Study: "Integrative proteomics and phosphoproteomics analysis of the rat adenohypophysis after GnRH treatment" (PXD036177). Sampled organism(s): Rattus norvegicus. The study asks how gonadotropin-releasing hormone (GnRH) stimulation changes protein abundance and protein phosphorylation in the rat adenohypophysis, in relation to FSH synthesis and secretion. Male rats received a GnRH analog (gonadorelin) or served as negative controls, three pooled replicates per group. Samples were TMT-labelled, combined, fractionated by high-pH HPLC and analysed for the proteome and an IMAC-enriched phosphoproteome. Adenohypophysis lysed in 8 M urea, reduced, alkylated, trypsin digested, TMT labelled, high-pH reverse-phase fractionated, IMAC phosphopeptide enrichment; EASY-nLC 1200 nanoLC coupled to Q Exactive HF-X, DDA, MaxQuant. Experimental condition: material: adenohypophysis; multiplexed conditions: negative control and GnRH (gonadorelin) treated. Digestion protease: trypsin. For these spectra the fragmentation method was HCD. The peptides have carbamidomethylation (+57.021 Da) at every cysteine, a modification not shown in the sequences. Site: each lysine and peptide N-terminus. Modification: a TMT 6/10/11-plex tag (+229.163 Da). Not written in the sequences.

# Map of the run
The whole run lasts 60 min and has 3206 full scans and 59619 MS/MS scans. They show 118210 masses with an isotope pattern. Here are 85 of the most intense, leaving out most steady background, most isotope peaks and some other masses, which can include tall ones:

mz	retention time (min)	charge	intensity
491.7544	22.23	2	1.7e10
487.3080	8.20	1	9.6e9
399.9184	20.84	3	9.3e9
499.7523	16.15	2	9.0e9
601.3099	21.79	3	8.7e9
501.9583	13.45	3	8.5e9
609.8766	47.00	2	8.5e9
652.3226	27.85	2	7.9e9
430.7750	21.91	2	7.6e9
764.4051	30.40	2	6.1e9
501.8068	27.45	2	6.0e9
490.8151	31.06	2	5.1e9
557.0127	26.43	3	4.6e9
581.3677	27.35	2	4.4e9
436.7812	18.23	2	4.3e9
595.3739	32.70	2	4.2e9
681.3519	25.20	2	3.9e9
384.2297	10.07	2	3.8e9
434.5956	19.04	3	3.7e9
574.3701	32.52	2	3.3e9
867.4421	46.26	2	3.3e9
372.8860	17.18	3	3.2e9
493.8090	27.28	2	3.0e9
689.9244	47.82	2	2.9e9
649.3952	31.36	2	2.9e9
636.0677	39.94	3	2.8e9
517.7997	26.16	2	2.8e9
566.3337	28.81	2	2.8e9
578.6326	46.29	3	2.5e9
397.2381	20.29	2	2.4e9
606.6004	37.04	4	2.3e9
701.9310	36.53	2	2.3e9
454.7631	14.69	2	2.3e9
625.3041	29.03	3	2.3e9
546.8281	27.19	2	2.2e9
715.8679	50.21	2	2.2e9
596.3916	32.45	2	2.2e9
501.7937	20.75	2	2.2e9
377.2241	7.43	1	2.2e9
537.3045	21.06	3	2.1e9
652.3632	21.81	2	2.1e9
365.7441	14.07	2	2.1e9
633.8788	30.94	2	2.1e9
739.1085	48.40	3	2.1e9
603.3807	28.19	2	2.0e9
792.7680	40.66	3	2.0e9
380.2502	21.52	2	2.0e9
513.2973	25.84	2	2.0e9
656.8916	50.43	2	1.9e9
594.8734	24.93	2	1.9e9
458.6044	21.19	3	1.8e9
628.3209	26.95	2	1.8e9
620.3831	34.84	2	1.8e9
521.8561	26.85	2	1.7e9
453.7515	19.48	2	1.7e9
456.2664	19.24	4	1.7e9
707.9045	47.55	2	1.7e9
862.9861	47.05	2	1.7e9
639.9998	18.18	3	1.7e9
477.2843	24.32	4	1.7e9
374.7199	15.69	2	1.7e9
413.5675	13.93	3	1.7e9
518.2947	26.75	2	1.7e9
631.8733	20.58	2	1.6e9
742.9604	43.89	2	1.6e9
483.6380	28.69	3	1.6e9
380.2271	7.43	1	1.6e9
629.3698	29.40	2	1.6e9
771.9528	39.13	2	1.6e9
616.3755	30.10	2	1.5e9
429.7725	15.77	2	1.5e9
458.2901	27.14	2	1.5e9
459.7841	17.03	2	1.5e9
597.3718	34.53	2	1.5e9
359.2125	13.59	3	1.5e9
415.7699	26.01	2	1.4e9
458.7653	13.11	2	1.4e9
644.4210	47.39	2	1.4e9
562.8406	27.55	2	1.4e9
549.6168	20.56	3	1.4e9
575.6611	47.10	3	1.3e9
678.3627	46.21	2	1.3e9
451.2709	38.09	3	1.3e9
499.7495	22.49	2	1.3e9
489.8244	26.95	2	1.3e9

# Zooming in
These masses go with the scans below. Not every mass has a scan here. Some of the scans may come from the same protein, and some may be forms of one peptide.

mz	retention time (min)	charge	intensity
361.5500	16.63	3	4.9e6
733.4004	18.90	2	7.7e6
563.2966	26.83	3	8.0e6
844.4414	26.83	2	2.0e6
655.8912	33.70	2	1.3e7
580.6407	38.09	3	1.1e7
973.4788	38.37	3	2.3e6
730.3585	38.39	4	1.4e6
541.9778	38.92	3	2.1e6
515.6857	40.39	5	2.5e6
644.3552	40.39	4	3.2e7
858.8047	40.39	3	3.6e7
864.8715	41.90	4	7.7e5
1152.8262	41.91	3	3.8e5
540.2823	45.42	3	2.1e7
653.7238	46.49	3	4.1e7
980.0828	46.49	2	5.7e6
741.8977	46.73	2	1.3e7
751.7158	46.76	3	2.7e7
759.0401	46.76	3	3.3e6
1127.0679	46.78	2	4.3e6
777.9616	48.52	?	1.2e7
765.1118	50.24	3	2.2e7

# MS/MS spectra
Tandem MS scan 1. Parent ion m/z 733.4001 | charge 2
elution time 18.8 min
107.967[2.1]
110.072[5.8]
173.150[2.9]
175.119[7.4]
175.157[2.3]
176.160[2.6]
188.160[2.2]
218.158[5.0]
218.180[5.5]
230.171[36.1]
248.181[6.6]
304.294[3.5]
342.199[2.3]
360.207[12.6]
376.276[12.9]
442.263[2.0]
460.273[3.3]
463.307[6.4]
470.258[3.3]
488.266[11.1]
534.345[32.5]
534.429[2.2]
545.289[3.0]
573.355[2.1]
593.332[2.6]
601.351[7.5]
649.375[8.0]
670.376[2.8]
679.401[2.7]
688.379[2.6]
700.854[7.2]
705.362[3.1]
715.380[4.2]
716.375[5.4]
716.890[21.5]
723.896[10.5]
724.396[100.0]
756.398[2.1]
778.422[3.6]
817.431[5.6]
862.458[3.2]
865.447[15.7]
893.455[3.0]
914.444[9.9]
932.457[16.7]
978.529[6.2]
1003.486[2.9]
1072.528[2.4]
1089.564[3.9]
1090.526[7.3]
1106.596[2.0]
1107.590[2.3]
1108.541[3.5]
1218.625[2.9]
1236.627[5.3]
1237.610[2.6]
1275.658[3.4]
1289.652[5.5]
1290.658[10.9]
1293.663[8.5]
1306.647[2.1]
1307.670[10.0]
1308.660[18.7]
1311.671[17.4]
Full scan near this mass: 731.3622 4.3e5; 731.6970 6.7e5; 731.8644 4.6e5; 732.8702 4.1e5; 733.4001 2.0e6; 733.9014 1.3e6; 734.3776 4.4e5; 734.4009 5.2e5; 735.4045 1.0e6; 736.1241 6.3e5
Peak identities:
y1 +K: 376.276
y2 +S: 463.307
y3 +A: 534.345
y5 +DE: 778.422
y6 +S: 865.447
y7 +I: 978.529
y8 +E: 1107.590
b2 +EE: 488.266
b3 +I: 601.351
b4 +S: 688.379
b6 +DE: 932.457
b7 +A: 1003.486
b8 +S: 1090.526
y8-H2O: 1089.564
y8-H2O²⁺: 545.289
b2-H2O: 470.258
b4-H2O: 670.376
b6-H2O: 914.444
b8-H2O: 1072.528
a2: 460.273
a3: 573.355
precursor-H2O²⁺: 724.396
whole tag: 230.171
Sequences that fit:
* EEISDEASK [0.60]
* EEISEDASK [0.30]
Two adjacent residues could be the other way round.

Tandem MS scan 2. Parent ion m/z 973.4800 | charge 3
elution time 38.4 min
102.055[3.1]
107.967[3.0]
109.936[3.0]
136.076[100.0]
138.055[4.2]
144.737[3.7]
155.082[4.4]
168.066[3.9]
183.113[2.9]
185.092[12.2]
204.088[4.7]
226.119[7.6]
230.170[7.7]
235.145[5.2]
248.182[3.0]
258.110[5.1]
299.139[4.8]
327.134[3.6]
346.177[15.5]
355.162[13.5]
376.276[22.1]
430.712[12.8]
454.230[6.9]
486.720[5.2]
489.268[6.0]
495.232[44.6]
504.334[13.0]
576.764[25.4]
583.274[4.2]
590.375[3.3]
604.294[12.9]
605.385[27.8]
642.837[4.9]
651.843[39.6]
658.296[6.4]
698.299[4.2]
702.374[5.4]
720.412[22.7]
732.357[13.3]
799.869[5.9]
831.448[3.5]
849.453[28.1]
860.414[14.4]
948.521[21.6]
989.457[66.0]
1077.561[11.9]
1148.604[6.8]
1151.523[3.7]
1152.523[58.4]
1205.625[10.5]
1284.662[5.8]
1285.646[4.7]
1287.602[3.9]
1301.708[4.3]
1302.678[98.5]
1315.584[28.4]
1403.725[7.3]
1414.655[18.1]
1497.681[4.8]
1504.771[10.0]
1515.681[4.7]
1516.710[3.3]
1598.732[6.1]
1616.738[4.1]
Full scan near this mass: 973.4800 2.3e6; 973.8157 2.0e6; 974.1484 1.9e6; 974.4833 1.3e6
Peak identities:
y1 +K: 376.276
y2 +Q: 504.334
y3 +T: 605.385
y4 +D: 720.412
y5 +E: 849.453
y6 +V: 948.521
y7 +E: 1077.561
y8 +A: 1148.604
y9 +G: 1205.625
y10 +P: 1302.678
y10²⁺: 651.843
y11 +T: 1403.725
y11²⁺: 702.374
y12 +T: 1504.771
b2 +MQ: 489.268
b3 +D: 604.294
b4 +Q: 732.357
b5 +Q: 860.414
b6 +E: 989.457
b7 +Y: 1152.523
b8 +Y: 1315.584
b9 +V: 1414.655
b11 +TT: 1616.738
y5-H2O: 831.448
y10-H2O: 1284.662
y10-NH3: 1285.646
y10-H2O²⁺: 642.837
b10-H2O: 1497.681
b11-H2O: 1598.732
int PG: 155.082
int PGA: 226.119
int QE: 258.110
int YY-CO: 299.139
int YY: 327.134
int PGAE: 355.162
int PGAEV: 454.230
int PGAEVE: 583.274
E immonium: 102.055
Y immonium: 136.076
whole tag: 230.170
Sequences that fit:
* MQDQQEYYVTTPGAEVEDTQK [0.99]

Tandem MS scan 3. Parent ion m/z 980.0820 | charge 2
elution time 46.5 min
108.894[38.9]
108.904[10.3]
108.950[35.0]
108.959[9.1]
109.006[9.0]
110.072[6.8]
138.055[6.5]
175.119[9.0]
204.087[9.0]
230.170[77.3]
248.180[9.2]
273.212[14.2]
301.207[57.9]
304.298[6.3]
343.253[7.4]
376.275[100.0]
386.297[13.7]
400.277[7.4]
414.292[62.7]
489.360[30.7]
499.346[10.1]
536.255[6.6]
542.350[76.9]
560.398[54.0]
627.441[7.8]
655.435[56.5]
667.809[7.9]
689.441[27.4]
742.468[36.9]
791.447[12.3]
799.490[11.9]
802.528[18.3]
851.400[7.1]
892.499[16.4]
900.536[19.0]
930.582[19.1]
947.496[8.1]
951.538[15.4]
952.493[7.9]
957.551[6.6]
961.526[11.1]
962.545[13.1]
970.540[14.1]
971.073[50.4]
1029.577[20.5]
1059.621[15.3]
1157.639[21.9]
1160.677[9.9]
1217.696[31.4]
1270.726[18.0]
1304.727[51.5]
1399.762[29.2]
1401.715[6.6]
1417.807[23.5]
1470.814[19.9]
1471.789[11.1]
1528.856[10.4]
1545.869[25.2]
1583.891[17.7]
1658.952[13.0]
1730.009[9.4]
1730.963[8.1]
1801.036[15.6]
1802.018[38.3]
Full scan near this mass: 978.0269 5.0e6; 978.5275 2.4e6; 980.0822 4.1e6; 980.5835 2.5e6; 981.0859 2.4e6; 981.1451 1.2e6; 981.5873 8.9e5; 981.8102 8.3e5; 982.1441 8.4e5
Peak identities:
y1 +K: 376.275
y2 +L: 489.360
y3 +A: 560.398
y4 +E: 689.441
y5 +L: 802.528
y6 +Q: 930.582
y7 +E: 1059.621
y8 +T: 1160.677
y9 +G: 1217.696
y10 +S: 1304.727
y11 +L: 1417.807
y12 +Q: 1545.869
y13 +I: 1658.952
b1 +A: 301.207
b2 +I: 414.292
b3 +Q: 542.350
b4 +L: 655.435
b5 +S: 742.468
b6 +G: 799.490
b7 +T: 900.536
b8 +E: 1029.577
b9 +Q: 1157.639
b10 +L: 1270.726
b11 +E: 1399.762
b12 +A: 1470.814
b13 +L: 1583.891
y12-NH3: 1528.856
a1: 273.212
a2: 386.297
a4: 627.441
precursor-H2O²⁺: 971.073
whole tag: 230.170
Sequences that fit:
* AIQLSGTEQLEALK [0.99]

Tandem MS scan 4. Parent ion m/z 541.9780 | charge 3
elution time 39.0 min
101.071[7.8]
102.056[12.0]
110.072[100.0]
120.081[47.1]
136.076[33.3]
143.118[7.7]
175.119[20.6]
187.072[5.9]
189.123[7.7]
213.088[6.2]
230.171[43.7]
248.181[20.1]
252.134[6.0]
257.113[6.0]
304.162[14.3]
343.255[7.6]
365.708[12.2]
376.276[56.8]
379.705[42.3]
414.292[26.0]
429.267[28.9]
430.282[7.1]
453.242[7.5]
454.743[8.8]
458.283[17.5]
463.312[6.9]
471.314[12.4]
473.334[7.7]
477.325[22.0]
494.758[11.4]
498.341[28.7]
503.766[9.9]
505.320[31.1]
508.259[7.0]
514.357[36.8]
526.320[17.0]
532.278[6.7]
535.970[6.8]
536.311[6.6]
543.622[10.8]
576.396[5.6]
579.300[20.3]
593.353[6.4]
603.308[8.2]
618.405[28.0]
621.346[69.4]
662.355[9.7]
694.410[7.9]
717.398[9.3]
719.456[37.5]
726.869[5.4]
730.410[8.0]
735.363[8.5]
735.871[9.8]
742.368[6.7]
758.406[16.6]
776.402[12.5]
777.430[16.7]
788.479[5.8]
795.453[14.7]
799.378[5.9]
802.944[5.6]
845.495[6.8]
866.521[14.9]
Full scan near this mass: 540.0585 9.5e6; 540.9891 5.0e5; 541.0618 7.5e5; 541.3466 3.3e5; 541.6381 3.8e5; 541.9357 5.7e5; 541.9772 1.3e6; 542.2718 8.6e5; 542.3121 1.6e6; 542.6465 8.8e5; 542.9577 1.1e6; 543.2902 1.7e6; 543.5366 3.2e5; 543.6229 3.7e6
Peak identities:
y1 +K: 376.276
y2 +E: 505.320
y3 +L: 618.405
y4 +T: 719.456
y5 +F: 866.521
b2 +EV: 458.283
b3 +Y: 621.346
b4 +H: 758.406
b4²⁺: 379.705
b5²⁺ +F: 453.242
b6²⁺ +T: 503.766
b6-H2O²⁺: 494.758
a3: 593.353
a4: 730.410
precursor-H2O³⁺: 535.970
E immonium: 102.056
H immonium: 110.072
F immonium: 120.081
Y immonium: 136.076
whole tag: 230.171
Sequences that fit:
* EVYHFTLEK [0.99]

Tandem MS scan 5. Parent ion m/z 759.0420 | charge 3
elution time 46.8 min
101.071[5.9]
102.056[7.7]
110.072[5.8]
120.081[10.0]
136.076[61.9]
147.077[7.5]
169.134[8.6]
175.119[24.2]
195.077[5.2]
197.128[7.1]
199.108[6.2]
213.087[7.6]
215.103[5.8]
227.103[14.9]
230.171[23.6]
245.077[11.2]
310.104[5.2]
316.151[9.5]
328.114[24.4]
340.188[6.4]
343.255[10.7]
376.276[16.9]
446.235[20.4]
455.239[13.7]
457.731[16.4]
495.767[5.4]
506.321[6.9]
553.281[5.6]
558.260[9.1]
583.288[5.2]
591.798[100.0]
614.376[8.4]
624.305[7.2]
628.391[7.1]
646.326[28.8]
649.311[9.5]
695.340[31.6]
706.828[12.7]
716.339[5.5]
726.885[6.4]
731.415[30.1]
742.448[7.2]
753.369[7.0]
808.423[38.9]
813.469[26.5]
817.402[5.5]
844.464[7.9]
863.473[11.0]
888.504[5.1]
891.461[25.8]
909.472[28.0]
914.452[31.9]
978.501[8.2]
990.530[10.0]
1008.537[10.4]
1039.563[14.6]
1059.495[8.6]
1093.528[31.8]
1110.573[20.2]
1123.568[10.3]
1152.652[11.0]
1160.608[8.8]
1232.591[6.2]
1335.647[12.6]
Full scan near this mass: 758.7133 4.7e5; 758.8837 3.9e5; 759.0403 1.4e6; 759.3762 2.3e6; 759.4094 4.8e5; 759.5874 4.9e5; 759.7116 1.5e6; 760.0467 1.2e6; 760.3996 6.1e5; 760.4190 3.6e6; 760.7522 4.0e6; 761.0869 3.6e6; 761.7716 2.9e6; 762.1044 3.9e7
Peak identities:
y1 +R: 175.119
y10: 1160.608
y11²⁺ +D(+21.98): 649.311
y12²⁺ +D: 706.828
b1 +L: 343.255
b2 +Y: 506.321
b5 +LED: 863.473
b6 +D: 978.501
precursor-NH3³⁺: 753.369
Q immonium: 101.071
E immonium: 102.056
Y immonium: 136.076
whole tag: 230.171
Sequences that fit:
* LYLEDDDPVQAEAYINR + a sodium ion in place of a proton (+21.982 Da) (site open) [0.40]

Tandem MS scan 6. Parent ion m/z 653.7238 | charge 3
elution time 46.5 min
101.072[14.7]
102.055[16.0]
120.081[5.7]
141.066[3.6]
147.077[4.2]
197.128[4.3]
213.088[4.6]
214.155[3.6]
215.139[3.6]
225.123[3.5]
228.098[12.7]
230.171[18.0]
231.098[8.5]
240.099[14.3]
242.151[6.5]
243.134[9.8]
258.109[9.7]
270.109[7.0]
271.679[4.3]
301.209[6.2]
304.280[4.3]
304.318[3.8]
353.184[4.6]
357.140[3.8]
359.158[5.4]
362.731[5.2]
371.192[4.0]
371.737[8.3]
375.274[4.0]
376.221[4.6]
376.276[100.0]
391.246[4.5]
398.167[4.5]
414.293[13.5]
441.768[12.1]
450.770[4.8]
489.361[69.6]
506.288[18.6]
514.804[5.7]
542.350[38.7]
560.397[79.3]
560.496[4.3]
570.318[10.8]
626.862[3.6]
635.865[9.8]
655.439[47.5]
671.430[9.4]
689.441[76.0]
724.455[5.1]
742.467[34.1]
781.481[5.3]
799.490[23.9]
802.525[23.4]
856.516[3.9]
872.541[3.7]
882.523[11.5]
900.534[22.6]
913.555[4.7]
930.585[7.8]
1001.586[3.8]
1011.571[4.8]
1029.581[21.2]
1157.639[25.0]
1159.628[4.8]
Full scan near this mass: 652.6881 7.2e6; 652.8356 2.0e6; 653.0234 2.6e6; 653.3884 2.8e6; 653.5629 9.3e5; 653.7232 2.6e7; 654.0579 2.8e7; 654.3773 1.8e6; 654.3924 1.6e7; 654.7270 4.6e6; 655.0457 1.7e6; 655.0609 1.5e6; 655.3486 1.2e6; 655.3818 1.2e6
Same neutral mass as scan 3, at another charge and at about the same time. Recurring here: that scan's b8, b9, y1, y2, y3, y4, y5 and y6.
Peak identities:
y1 +K: 376.276
y2 +L: 489.361
y3 +A: 560.397
y4 +E: 689.441
y5 +L: 802.525
y6 +Q: 930.585
b1 +A: 301.209
b2 +I: 414.293
b3 +Q: 542.350
b4 +L: 655.439
b5 +S: 742.467
b6 +G: 799.490
b7 +T: 900.534
b8 +E: 1029.581
b9 +Q: 1157.639
y4-H2O: 671.430
y6-NH3: 913.555
b5-H2O: 724.455
b6-H2O: 781.481
b7-H2O: 882.523
b8-H2O: 1011.571
a7: 872.541
a8: 1001.586
int TE-H2O: 213.088
int IQ-CO: 214.155
int LE-CO: 215.139
int LE-H2O: 225.123
int TE: 231.098
int EQ-H2O: 240.099
int IQ: 242.151
int LE: 243.134
int EQ: 258.109
int EQL-H2O: 353.184
int TEQ: 359.158
int EQL: 371.192
Q immonium: 101.072
E immonium: 102.055
whole tag: 230.171
Sequences that fit:
* AIQLSGTEQLEALK [0.99]

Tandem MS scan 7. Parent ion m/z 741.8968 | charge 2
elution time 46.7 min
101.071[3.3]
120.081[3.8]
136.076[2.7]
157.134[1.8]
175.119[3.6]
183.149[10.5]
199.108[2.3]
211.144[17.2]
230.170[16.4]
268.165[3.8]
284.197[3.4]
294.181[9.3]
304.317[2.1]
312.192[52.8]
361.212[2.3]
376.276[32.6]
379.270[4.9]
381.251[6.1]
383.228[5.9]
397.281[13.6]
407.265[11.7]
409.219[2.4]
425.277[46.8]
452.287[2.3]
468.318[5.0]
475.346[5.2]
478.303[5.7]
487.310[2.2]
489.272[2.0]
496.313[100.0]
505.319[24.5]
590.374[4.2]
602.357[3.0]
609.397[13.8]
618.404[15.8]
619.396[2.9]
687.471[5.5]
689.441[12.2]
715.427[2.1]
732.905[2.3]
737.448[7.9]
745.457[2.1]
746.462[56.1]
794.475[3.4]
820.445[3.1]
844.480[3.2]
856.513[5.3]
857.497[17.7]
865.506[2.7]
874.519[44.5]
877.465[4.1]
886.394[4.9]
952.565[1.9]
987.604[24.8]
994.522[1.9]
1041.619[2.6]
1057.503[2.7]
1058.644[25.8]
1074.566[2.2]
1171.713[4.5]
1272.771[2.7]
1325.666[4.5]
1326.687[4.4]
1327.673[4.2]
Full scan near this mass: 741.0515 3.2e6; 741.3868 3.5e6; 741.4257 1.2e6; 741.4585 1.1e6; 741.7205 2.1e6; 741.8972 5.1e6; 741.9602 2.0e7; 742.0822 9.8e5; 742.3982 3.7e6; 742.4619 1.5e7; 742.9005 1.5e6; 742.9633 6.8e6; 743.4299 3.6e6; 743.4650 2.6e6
Peak identities:
y1 +R: 175.119
y3 +FS: 409.219
y8: 994.522
b1 +M: 361.212
b2 +Q: 489.272
b3 +L: 602.357
b4 +L: 715.427
b5 +E: 844.480
b7 +TE: 1074.566
Q immonium: 101.071
F immonium: 120.081
whole tag: 230.170
Sequences that fit:
* MQLLETEFSR [0.90]

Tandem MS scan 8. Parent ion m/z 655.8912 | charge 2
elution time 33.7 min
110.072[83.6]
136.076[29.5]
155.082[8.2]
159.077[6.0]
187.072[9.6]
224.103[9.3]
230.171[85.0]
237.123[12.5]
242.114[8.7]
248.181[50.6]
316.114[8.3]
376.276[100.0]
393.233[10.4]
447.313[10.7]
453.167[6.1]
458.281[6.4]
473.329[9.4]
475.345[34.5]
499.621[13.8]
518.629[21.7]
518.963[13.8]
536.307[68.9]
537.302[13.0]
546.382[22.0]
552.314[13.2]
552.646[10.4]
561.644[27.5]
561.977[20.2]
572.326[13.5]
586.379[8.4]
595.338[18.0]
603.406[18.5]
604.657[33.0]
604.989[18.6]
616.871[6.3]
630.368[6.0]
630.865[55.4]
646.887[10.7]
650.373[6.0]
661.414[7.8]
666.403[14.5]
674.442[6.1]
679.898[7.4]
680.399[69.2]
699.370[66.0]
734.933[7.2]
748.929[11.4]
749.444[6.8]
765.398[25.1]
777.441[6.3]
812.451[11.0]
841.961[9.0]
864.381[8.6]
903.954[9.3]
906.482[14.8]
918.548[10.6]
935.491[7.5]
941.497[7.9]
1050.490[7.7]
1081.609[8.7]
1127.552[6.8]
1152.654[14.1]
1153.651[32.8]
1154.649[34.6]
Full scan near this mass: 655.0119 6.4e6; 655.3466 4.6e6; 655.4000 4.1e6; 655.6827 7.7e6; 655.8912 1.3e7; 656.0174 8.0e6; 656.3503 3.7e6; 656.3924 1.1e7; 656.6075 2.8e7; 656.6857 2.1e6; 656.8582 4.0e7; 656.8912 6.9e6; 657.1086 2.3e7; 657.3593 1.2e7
Peak identities:
y1 +K: 376.276
y2 +A: 447.313
y3 +V: 546.382
y4 +D: 661.414
y7 +GSL: 918.548
b1 +Y: 393.233
b4 +GSL: 650.373
b5 +D: 765.398
precursor-H2O²⁺: 646.887
Y immonium: 136.076
whole tag: 230.171
Sequences that fit:
* YGSLDVAK [0.99]

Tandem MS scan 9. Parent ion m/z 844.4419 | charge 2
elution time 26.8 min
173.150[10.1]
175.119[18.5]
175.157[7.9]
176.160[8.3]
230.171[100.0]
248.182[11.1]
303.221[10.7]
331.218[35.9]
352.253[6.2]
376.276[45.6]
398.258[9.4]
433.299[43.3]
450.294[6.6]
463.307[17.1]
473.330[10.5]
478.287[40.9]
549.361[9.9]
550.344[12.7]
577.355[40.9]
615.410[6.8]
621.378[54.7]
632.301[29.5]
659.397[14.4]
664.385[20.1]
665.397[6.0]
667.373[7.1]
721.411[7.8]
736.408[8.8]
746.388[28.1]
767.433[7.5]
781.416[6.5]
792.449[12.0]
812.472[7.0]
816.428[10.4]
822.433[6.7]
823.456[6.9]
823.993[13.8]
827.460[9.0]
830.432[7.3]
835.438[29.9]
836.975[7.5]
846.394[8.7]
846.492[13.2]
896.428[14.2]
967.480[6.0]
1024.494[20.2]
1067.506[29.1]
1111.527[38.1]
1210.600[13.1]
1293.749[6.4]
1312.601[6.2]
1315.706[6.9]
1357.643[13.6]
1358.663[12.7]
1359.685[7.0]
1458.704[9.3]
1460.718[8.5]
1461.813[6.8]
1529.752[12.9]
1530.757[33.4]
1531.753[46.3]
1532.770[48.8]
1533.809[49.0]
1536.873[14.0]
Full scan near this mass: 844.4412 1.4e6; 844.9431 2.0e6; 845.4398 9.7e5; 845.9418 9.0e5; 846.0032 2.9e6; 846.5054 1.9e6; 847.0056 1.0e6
Peak identities:
y1 +K: 376.276
y2 +S: 463.307
y3 +S: 550.344
y4 +A: 621.378
y5 +D: 736.408
y6 +C: 896.428
y7 +A: 967.480
y8 +G: 1024.494
y9 +S: 1111.527
y10 +V: 1210.600
b1 +T: 331.218
b2 +F: 478.287
b3 +V: 577.355
b4 +S: 664.385
b5 +G: 721.411
b6 +A: 792.449
b8 +CD: 1067.506
b11 +ASS: 1312.601
a1: 303.221
a2: 450.294
a3: 549.361
precursor-H2O²⁺: 835.438
whole tag: 230.171
Sequences that fit:
* TFVSGACDASSK [0.99]

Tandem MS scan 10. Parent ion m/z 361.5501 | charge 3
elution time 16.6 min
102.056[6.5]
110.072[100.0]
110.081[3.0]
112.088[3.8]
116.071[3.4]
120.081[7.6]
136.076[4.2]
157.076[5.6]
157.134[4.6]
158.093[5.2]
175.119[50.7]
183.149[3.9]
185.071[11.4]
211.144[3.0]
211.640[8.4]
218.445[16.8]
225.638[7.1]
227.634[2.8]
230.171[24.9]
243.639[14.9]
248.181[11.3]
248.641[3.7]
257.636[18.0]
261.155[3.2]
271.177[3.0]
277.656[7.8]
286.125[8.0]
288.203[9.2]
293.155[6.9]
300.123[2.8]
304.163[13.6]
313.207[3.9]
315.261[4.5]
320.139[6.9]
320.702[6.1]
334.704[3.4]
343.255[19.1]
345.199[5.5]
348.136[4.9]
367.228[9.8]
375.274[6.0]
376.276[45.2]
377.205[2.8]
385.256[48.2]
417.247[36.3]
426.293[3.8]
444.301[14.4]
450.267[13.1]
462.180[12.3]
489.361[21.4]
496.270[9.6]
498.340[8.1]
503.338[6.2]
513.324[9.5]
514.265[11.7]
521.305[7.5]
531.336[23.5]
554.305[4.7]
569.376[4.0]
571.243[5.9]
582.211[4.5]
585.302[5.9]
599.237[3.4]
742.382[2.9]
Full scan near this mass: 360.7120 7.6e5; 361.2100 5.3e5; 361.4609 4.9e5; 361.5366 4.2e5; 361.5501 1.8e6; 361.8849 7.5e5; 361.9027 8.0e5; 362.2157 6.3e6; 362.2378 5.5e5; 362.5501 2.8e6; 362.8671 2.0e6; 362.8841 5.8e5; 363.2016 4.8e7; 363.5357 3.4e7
Peak identities:
y1 +R: 175.119
y2 +L: 288.203
y3 +P: 385.256
y4 +I: 498.340
y5 +A: 569.376
b1 +M(+15.99): 377.205
b2 +H: 514.265
b2²⁺: 257.636
b3 +A: 585.302
b3²⁺: 293.155
y1-NH3: 158.093
y2-NH3: 271.177
b2-CH4SO: 450.267
b3-CH4SO: 521.305
H immonium: 110.072
R-NH3 immonium: 112.088
whole tag: 230.171
Sequences that fit:
* M(+15.99)HAIPLR [0.99]

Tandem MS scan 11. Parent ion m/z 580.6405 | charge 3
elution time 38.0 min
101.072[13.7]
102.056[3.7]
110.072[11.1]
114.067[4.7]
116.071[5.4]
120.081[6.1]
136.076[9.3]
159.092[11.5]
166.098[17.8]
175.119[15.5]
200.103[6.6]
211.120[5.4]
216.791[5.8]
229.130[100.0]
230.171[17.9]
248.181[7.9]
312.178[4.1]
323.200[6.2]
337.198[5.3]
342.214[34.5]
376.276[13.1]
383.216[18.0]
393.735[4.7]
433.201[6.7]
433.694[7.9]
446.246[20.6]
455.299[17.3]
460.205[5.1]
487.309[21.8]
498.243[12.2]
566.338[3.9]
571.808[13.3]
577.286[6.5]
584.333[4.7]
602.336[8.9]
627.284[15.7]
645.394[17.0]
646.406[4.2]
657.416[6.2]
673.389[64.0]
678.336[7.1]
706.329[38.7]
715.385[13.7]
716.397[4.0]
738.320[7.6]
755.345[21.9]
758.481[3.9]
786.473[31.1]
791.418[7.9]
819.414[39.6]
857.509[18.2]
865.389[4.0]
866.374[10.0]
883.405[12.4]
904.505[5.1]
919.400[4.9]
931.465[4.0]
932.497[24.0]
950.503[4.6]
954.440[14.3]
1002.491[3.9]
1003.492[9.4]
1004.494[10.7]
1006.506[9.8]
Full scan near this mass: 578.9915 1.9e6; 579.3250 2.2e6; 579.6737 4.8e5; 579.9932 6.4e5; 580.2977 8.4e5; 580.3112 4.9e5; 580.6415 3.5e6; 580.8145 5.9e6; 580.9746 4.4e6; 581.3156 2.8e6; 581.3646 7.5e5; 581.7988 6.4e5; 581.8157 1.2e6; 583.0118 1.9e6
Peak identities:
y1 +R: 175.119
y2 +H: 312.178
y3 +A: 383.216
y4 +D: 498.243
y5 +E: 627.284
y6 +Q: 755.345
y7 +Q: 883.405
y8 +A: 954.440
b3 +LSG: 487.309
b4 +W: 673.389
b5 +L: 786.473
b6 +A: 857.509
y6-NH3: 738.320
y7-H2O: 865.389
y7-NH3: 866.374
y7-H2O²⁺: 433.201
y7-NH3²⁺: 433.694
a4: 645.394
a5: 758.481
Q immonium: 101.072
E immonium: 102.056
H immonium: 110.072
W immonium: 159.092
whole tag: 230.171
Sequences that fit:
* LSGWLAQQEDAHR [0.99]

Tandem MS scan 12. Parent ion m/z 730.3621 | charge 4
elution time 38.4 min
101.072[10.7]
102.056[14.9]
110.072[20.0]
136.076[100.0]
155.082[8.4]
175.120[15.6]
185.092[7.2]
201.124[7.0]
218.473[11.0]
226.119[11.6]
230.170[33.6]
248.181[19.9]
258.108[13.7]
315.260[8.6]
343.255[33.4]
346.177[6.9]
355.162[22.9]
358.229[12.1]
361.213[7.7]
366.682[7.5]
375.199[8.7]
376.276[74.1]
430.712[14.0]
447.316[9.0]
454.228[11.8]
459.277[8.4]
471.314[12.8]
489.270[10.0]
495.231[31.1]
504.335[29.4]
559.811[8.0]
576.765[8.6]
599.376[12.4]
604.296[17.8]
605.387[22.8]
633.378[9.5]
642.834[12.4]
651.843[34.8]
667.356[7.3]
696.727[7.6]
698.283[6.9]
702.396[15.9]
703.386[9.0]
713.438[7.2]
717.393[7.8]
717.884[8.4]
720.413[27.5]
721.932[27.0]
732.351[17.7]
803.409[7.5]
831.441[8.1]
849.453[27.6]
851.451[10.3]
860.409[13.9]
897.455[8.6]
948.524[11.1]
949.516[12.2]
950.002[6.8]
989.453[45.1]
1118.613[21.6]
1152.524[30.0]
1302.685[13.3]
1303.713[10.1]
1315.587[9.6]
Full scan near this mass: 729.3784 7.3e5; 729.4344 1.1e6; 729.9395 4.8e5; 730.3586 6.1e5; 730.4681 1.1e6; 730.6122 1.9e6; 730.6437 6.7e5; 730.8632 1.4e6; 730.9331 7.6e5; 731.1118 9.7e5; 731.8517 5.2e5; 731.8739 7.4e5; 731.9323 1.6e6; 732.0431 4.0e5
The same neutral mass as scan 2, in a different charge state and at about the same time. Recurring here: that scan's y1, y2, y3, y4, y5, y6, y10 and y10²⁺.
Peak identities:
y1 +K: 376.276
y2 +Q: 504.335
y3 +T: 605.387
y4 +D: 720.413
y5 +E: 849.453
y6 +V: 948.524
y10: 1302.685
y10²⁺: 651.843
b1 +M: 361.213
b2 +Q: 489.270
b3 +D: 604.296
b4 +Q: 732.351
b5 +Q: 860.409
b6 +E: 989.453
b7 +Y: 1152.524
b8 +Y: 1315.587
y4-H2O: 702.396
y4-NH3: 703.386
y5-H2O: 831.441
y10-H2O²⁺: 642.834
int PG: 155.082
int VT: 201.124
int PGA: 226.119
int QE: 258.108
int PGAE: 355.162
int PGAEV: 454.228
Q immonium: 101.072
E immonium: 102.056
Y immonium: 136.076
whole tag: 230.170
Sequences that fit:
* MQDQQEYYVTTPGAEVEDTQK [0.99]

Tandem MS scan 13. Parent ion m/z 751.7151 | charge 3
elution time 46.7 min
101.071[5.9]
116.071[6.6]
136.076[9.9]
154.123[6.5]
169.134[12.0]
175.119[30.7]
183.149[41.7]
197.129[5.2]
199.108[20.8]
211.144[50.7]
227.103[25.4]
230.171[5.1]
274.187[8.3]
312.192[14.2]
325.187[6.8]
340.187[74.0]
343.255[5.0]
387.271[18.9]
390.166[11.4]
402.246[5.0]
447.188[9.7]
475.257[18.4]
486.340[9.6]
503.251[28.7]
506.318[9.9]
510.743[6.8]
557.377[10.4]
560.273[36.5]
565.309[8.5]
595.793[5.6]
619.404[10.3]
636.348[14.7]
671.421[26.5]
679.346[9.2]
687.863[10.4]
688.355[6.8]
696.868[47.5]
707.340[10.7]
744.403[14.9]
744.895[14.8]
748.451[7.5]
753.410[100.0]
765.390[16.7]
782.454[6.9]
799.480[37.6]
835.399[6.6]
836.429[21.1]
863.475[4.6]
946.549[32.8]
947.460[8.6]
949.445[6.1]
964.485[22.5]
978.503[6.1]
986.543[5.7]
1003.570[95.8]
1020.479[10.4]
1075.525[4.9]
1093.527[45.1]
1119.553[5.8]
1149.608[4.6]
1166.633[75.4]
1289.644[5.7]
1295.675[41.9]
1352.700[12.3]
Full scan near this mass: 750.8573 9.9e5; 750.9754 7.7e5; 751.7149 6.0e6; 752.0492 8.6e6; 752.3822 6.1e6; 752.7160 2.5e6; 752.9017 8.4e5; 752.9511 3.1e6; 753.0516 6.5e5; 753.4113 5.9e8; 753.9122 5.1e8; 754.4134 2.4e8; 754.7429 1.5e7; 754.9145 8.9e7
Peak identities:
y1 +R: 175.119
y3 +IN: 402.246
y4 +Y: 565.309
y5 +A: 636.348
y6 +E: 765.390
y7 +A: 836.429
y8 +Q: 964.485
b1 +L: 343.255
b2 +Y: 506.318
b3 +L: 619.404
b4 +E: 748.451
b5 +D: 863.475
b6 +D: 978.503
b7 +D: 1093.527
b9 +PV: 1289.644
y8-NH3: 947.460
b7-H2O: 1075.525
Q immonium: 101.071
Y immonium: 136.076
whole tag: 230.171
Sequences that fit:
* LYLEDDDPVQAEAYINR [0.99]

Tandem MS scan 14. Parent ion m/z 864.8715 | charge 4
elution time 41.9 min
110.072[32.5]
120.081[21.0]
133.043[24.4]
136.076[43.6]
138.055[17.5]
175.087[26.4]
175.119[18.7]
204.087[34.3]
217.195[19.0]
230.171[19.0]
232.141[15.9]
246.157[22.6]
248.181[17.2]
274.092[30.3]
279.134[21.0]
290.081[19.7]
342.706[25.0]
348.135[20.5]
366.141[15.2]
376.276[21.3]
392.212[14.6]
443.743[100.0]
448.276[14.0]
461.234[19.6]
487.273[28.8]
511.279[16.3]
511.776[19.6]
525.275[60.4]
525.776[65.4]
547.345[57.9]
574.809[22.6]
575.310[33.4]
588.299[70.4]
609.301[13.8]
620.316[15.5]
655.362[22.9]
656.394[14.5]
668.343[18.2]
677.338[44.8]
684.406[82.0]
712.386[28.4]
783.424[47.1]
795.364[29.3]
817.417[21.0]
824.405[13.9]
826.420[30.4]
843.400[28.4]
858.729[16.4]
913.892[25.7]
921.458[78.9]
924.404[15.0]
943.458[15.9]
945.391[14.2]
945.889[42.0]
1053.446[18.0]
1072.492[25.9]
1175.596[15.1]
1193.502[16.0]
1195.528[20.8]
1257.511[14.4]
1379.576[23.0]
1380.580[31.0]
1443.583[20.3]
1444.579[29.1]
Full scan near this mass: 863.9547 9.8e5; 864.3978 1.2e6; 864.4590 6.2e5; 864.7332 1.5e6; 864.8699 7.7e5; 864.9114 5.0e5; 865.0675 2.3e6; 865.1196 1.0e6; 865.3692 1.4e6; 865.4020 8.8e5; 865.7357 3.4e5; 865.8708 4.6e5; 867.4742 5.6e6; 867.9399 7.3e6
Peak identities:
y1 +R: 175.119
y2 +G: 232.141
y5 +PYQ: 620.316
y6 +G: 677.338
y7 +F: 824.405
y8 +P: 921.458
y8²⁺: 461.234
y11 +GGC: 1195.528
y22²⁺: 1257.511
b2 +EQ: 487.273
b4 +PA: 655.362
b5 +G: 712.386
b6 +A: 783.424
b7 +C: 943.458
b8 +E: 1072.492
F immonium: 120.081
C(cam) immonium: 133.043
Y immonium: 136.076
whole tag: 230.171
Sequences that fit:
* EQPAGACEYSFCEDESATGGCPFGPYQGR [0.90]

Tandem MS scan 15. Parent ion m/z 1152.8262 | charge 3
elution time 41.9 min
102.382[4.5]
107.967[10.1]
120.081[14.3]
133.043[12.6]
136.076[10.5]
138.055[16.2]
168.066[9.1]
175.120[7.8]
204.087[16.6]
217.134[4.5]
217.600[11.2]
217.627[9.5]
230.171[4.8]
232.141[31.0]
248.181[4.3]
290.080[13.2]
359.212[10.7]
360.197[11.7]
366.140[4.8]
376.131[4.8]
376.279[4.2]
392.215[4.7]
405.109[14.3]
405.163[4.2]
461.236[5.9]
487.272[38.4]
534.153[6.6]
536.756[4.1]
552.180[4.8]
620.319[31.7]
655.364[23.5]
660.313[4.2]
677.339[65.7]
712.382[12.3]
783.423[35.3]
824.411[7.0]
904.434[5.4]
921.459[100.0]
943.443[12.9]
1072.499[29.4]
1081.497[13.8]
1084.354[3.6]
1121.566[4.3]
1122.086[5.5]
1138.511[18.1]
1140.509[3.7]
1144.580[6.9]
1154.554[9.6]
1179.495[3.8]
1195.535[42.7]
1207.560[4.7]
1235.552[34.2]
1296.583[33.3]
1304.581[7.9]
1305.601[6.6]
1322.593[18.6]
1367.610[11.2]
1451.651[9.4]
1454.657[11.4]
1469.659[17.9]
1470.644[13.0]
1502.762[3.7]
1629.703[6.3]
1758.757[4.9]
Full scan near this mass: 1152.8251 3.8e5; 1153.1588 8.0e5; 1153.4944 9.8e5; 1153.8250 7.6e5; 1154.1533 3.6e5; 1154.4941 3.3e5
Same neutral mass as scan 14, at another charge and at about the same time. The peaks in common include that scan's y1, y2, y5, y6, y7, y8, y8²⁺ and y11.
Peak identities:
y1 +R: 175.120
y2 +G: 232.141
y3 +Q: 360.197
y5 +PY: 620.319
y6 +G: 677.339
y7 +F: 824.411
y8 +P: 921.459
y8²⁺: 461.236
y9 +C: 1081.497
y10 +G: 1138.511
y11 +G: 1195.535
y12 +T: 1296.583
y13 +A: 1367.610
y14 +S: 1454.657
b1 +E: 359.212
b2 +Q: 487.272
b4 +PA: 655.364
b5 +G: 712.382
b6 +A: 783.423
b7 +C: 943.443
b8 +E: 1072.499
b9 +Y: 1235.552
b10 +S: 1322.593
b11 +F: 1469.659
b12 +C: 1629.703
b13 +E: 1758.757
y6-NH3: 660.313
y8-NH3: 904.434
b10-H2O: 1304.581
b11-H2O: 1451.651
a9: 1207.560
int CE: 290.080
int TGGC: 376.131
int CED: 405.109
int CPF: 405.163
int CEDE: 534.153
int FCED: 552.180
F immonium: 120.081
C(cam) immonium: 133.043
Y immonium: 136.076
whole tag: 230.171
Sequences that fit:
* EQPAGACEYSFCEDESATGGCPFGPYQGR [0.99]

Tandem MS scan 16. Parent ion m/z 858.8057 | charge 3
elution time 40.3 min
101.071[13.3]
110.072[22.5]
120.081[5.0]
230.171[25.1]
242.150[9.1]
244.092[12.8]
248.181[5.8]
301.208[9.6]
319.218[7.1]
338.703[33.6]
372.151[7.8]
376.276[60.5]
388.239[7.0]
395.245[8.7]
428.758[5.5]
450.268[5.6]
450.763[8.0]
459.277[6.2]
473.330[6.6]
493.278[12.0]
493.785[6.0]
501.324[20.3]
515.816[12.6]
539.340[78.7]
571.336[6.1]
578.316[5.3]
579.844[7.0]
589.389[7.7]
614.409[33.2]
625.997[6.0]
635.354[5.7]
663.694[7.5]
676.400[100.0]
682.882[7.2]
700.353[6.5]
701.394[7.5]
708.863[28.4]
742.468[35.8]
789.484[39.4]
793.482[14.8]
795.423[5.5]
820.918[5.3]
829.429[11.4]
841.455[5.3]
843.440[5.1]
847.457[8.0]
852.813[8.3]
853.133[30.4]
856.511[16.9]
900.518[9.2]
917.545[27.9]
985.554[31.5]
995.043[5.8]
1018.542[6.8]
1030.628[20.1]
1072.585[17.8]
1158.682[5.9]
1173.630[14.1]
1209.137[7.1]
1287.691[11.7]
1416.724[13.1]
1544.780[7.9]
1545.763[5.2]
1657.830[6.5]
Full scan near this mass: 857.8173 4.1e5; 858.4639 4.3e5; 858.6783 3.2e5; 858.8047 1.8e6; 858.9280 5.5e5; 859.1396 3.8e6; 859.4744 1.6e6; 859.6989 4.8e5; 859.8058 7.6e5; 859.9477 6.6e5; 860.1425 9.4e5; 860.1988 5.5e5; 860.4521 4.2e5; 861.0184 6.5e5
Peak identities:
y1 +K: 376.276
y2 +Y: 539.340
y3 +H: 676.400
y3²⁺: 338.703
y4 +I: 789.484
y4²⁺: 395.245
y5 +Q: 917.545
y5²⁺: 459.277
y6 +L: 1030.628
y6²⁺: 515.816
y7 +Q: 1158.682
y7²⁺: 579.844
y9²⁺ +NE: 701.394
y11²⁺ +ST: 795.423
b1 +A: 301.208
b2 +S: 388.239
b3 +L: 501.324
b4 +L: 614.409
b5 +Q: 742.468
b6 +N: 856.511
b7 +E: 985.554
b8 +S: 1072.585
b9 +T: 1173.630
b11 +NE: 1416.724
b12 +Q: 1544.780
b16²⁺: 1018.542
y5-NH3: 900.518
y5-NH3²⁺: 450.763
y7-NH3²⁺: 571.336
a3: 473.330
precursor-NH3³⁺: 853.133
int LQ: 242.150
int NE: 244.092
int QNE: 372.151
Q immonium: 101.071
H immonium: 110.072
whole tag: 230.171
Sequences that fit:
* ASLLQNESTNEQLQIHYK [0.99]

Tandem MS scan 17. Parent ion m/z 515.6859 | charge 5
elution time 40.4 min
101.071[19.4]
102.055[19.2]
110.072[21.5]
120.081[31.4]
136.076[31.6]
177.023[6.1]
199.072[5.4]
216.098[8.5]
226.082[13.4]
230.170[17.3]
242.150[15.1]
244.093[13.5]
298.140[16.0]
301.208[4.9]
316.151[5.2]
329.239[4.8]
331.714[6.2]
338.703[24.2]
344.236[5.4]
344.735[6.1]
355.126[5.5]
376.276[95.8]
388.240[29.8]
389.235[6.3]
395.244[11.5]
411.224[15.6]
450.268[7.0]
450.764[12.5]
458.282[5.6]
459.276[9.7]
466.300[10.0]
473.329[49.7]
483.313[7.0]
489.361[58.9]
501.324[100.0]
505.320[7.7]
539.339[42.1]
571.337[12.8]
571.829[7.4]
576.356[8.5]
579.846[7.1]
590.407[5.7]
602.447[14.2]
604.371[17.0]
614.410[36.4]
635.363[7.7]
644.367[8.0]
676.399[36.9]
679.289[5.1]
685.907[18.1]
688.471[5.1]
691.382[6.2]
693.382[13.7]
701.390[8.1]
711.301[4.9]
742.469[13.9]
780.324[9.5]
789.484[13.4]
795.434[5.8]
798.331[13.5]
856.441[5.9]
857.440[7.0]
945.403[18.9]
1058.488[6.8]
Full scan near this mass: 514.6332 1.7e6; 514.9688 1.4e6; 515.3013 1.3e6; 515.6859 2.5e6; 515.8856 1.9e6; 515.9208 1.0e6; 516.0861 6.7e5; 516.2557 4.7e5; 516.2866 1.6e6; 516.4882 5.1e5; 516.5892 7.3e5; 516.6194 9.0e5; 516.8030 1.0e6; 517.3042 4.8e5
Same neutral mass as scan 16, at another charge and at about the same time. Recurring here: scan 16's y3, y3²⁺, y4, y4²⁺, y5²⁺, y7²⁺, y9²⁺ and y11²⁺.
Peak identities:
y1 +K: 376.276
y2 +Y: 539.339
y3 +H: 676.399
y3²⁺: 338.703
y4 +I: 789.484
y4²⁺: 395.244
y5²⁺ +Q: 459.276
y7²⁺ +QL: 579.846
y8²⁺ +E: 644.367
y9²⁺ +N: 701.390
y11²⁺ +ST: 795.434
b1 +A: 301.208
b2 +S: 388.240
b3 +L: 501.324
b4 +L: 614.410
b5 +Q: 742.469
y5-NH3²⁺: 450.764
y7-NH3²⁺: 571.337
y8-H2O²⁺: 635.363
b3-H2O: 483.313
a3: 473.329
int TN: 216.098
int NE-H2O: 226.082
int LQ: 242.150
int NE: 244.093
Q immonium: 101.071
E immonium: 102.055
H immonium: 110.072
Y immonium: 136.076
whole tag: 230.170
Sequences that fit:
* ASLLQNESTNEQLQIHYK [0.99]

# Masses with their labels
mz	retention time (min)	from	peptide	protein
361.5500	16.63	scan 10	M(+15.99)HAIPLR	Gnb4
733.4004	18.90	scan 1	EEISDEASK (uncertain)	Ank2, if the peptide is right
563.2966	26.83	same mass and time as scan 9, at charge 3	TFVSGACDASSK	Gnb4
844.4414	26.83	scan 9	TFVSGACDASSK	Gnb4
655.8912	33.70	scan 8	YGSLDVAK	Ank2
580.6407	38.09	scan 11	LSGWLAQQEDAHR	Pnpla6
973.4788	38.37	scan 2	MQDQQEYYVTTPGAEVEDTQK	Ank2
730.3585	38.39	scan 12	MQDQQEYYVTTPGAEVEDTQK	Ank2
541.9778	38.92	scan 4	EVYHFTLEK	Cops4
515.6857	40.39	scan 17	ASLLQNESTNEQLQIHYK	Cops4
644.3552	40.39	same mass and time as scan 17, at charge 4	ASLLQNESTNEQLQIHYK	Cops4
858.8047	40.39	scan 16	ASLLQNESTNEQLQIHYK	Cops4
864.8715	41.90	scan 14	EQPAGACEYSFCEDESATGGCPFGPYQGR	Pnpla6
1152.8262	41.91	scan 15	EQPAGACEYSFCEDESATGGCPFGPYQGR	Pnpla6
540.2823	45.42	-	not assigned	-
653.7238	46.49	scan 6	AIQLSGTEQLEALK	Cops4
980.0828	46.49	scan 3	AIQLSGTEQLEALK	Cops4
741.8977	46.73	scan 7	MQLLETEFSR	Mad1l1
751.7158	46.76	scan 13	LYLEDDDPVQAEAYINR	Cops4
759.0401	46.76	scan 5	LYLEDDDPVQAEAYINR plus a sodium ion in place of a proton (+21.982 Da), site not determined (only a guess)	Cops4, if the peptide is right
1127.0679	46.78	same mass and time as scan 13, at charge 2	LYLEDDDPVQAEAYINR	Cops4
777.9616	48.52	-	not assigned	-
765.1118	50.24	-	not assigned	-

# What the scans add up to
- Scans 2, 8 and 12: 2 peptides of Ankyrin 2 (Ank2, F1M5N3). These scans cover residues 569-576 and 3710-3730 of its 4017 residues. Scan 1 may belong here too.
- Scans 3, 4, 6, 13, 16 and 17: 4 peptides of COP9 signalosome complex subunit 4 (Cops4, Q68FS2). These scans cover residues 33-46, 83-91 and 154-188 of its 406 residues. Scan 5 may belong here too.
- Scans 9 and 10: 2 peptides of Guanine nucleotide-binding protein subunit beta-4 (Gnb4, O35353). These scans cover residues 90-96 and 198-209 of its 340 residues.
- Scans 11, 14 and 15: 2 peptides of Patatin-like phospholipase domain containing 6 (Pnpla6, M0R715). These scans cover residues 456-484 and 823-835 of its 1356 residues.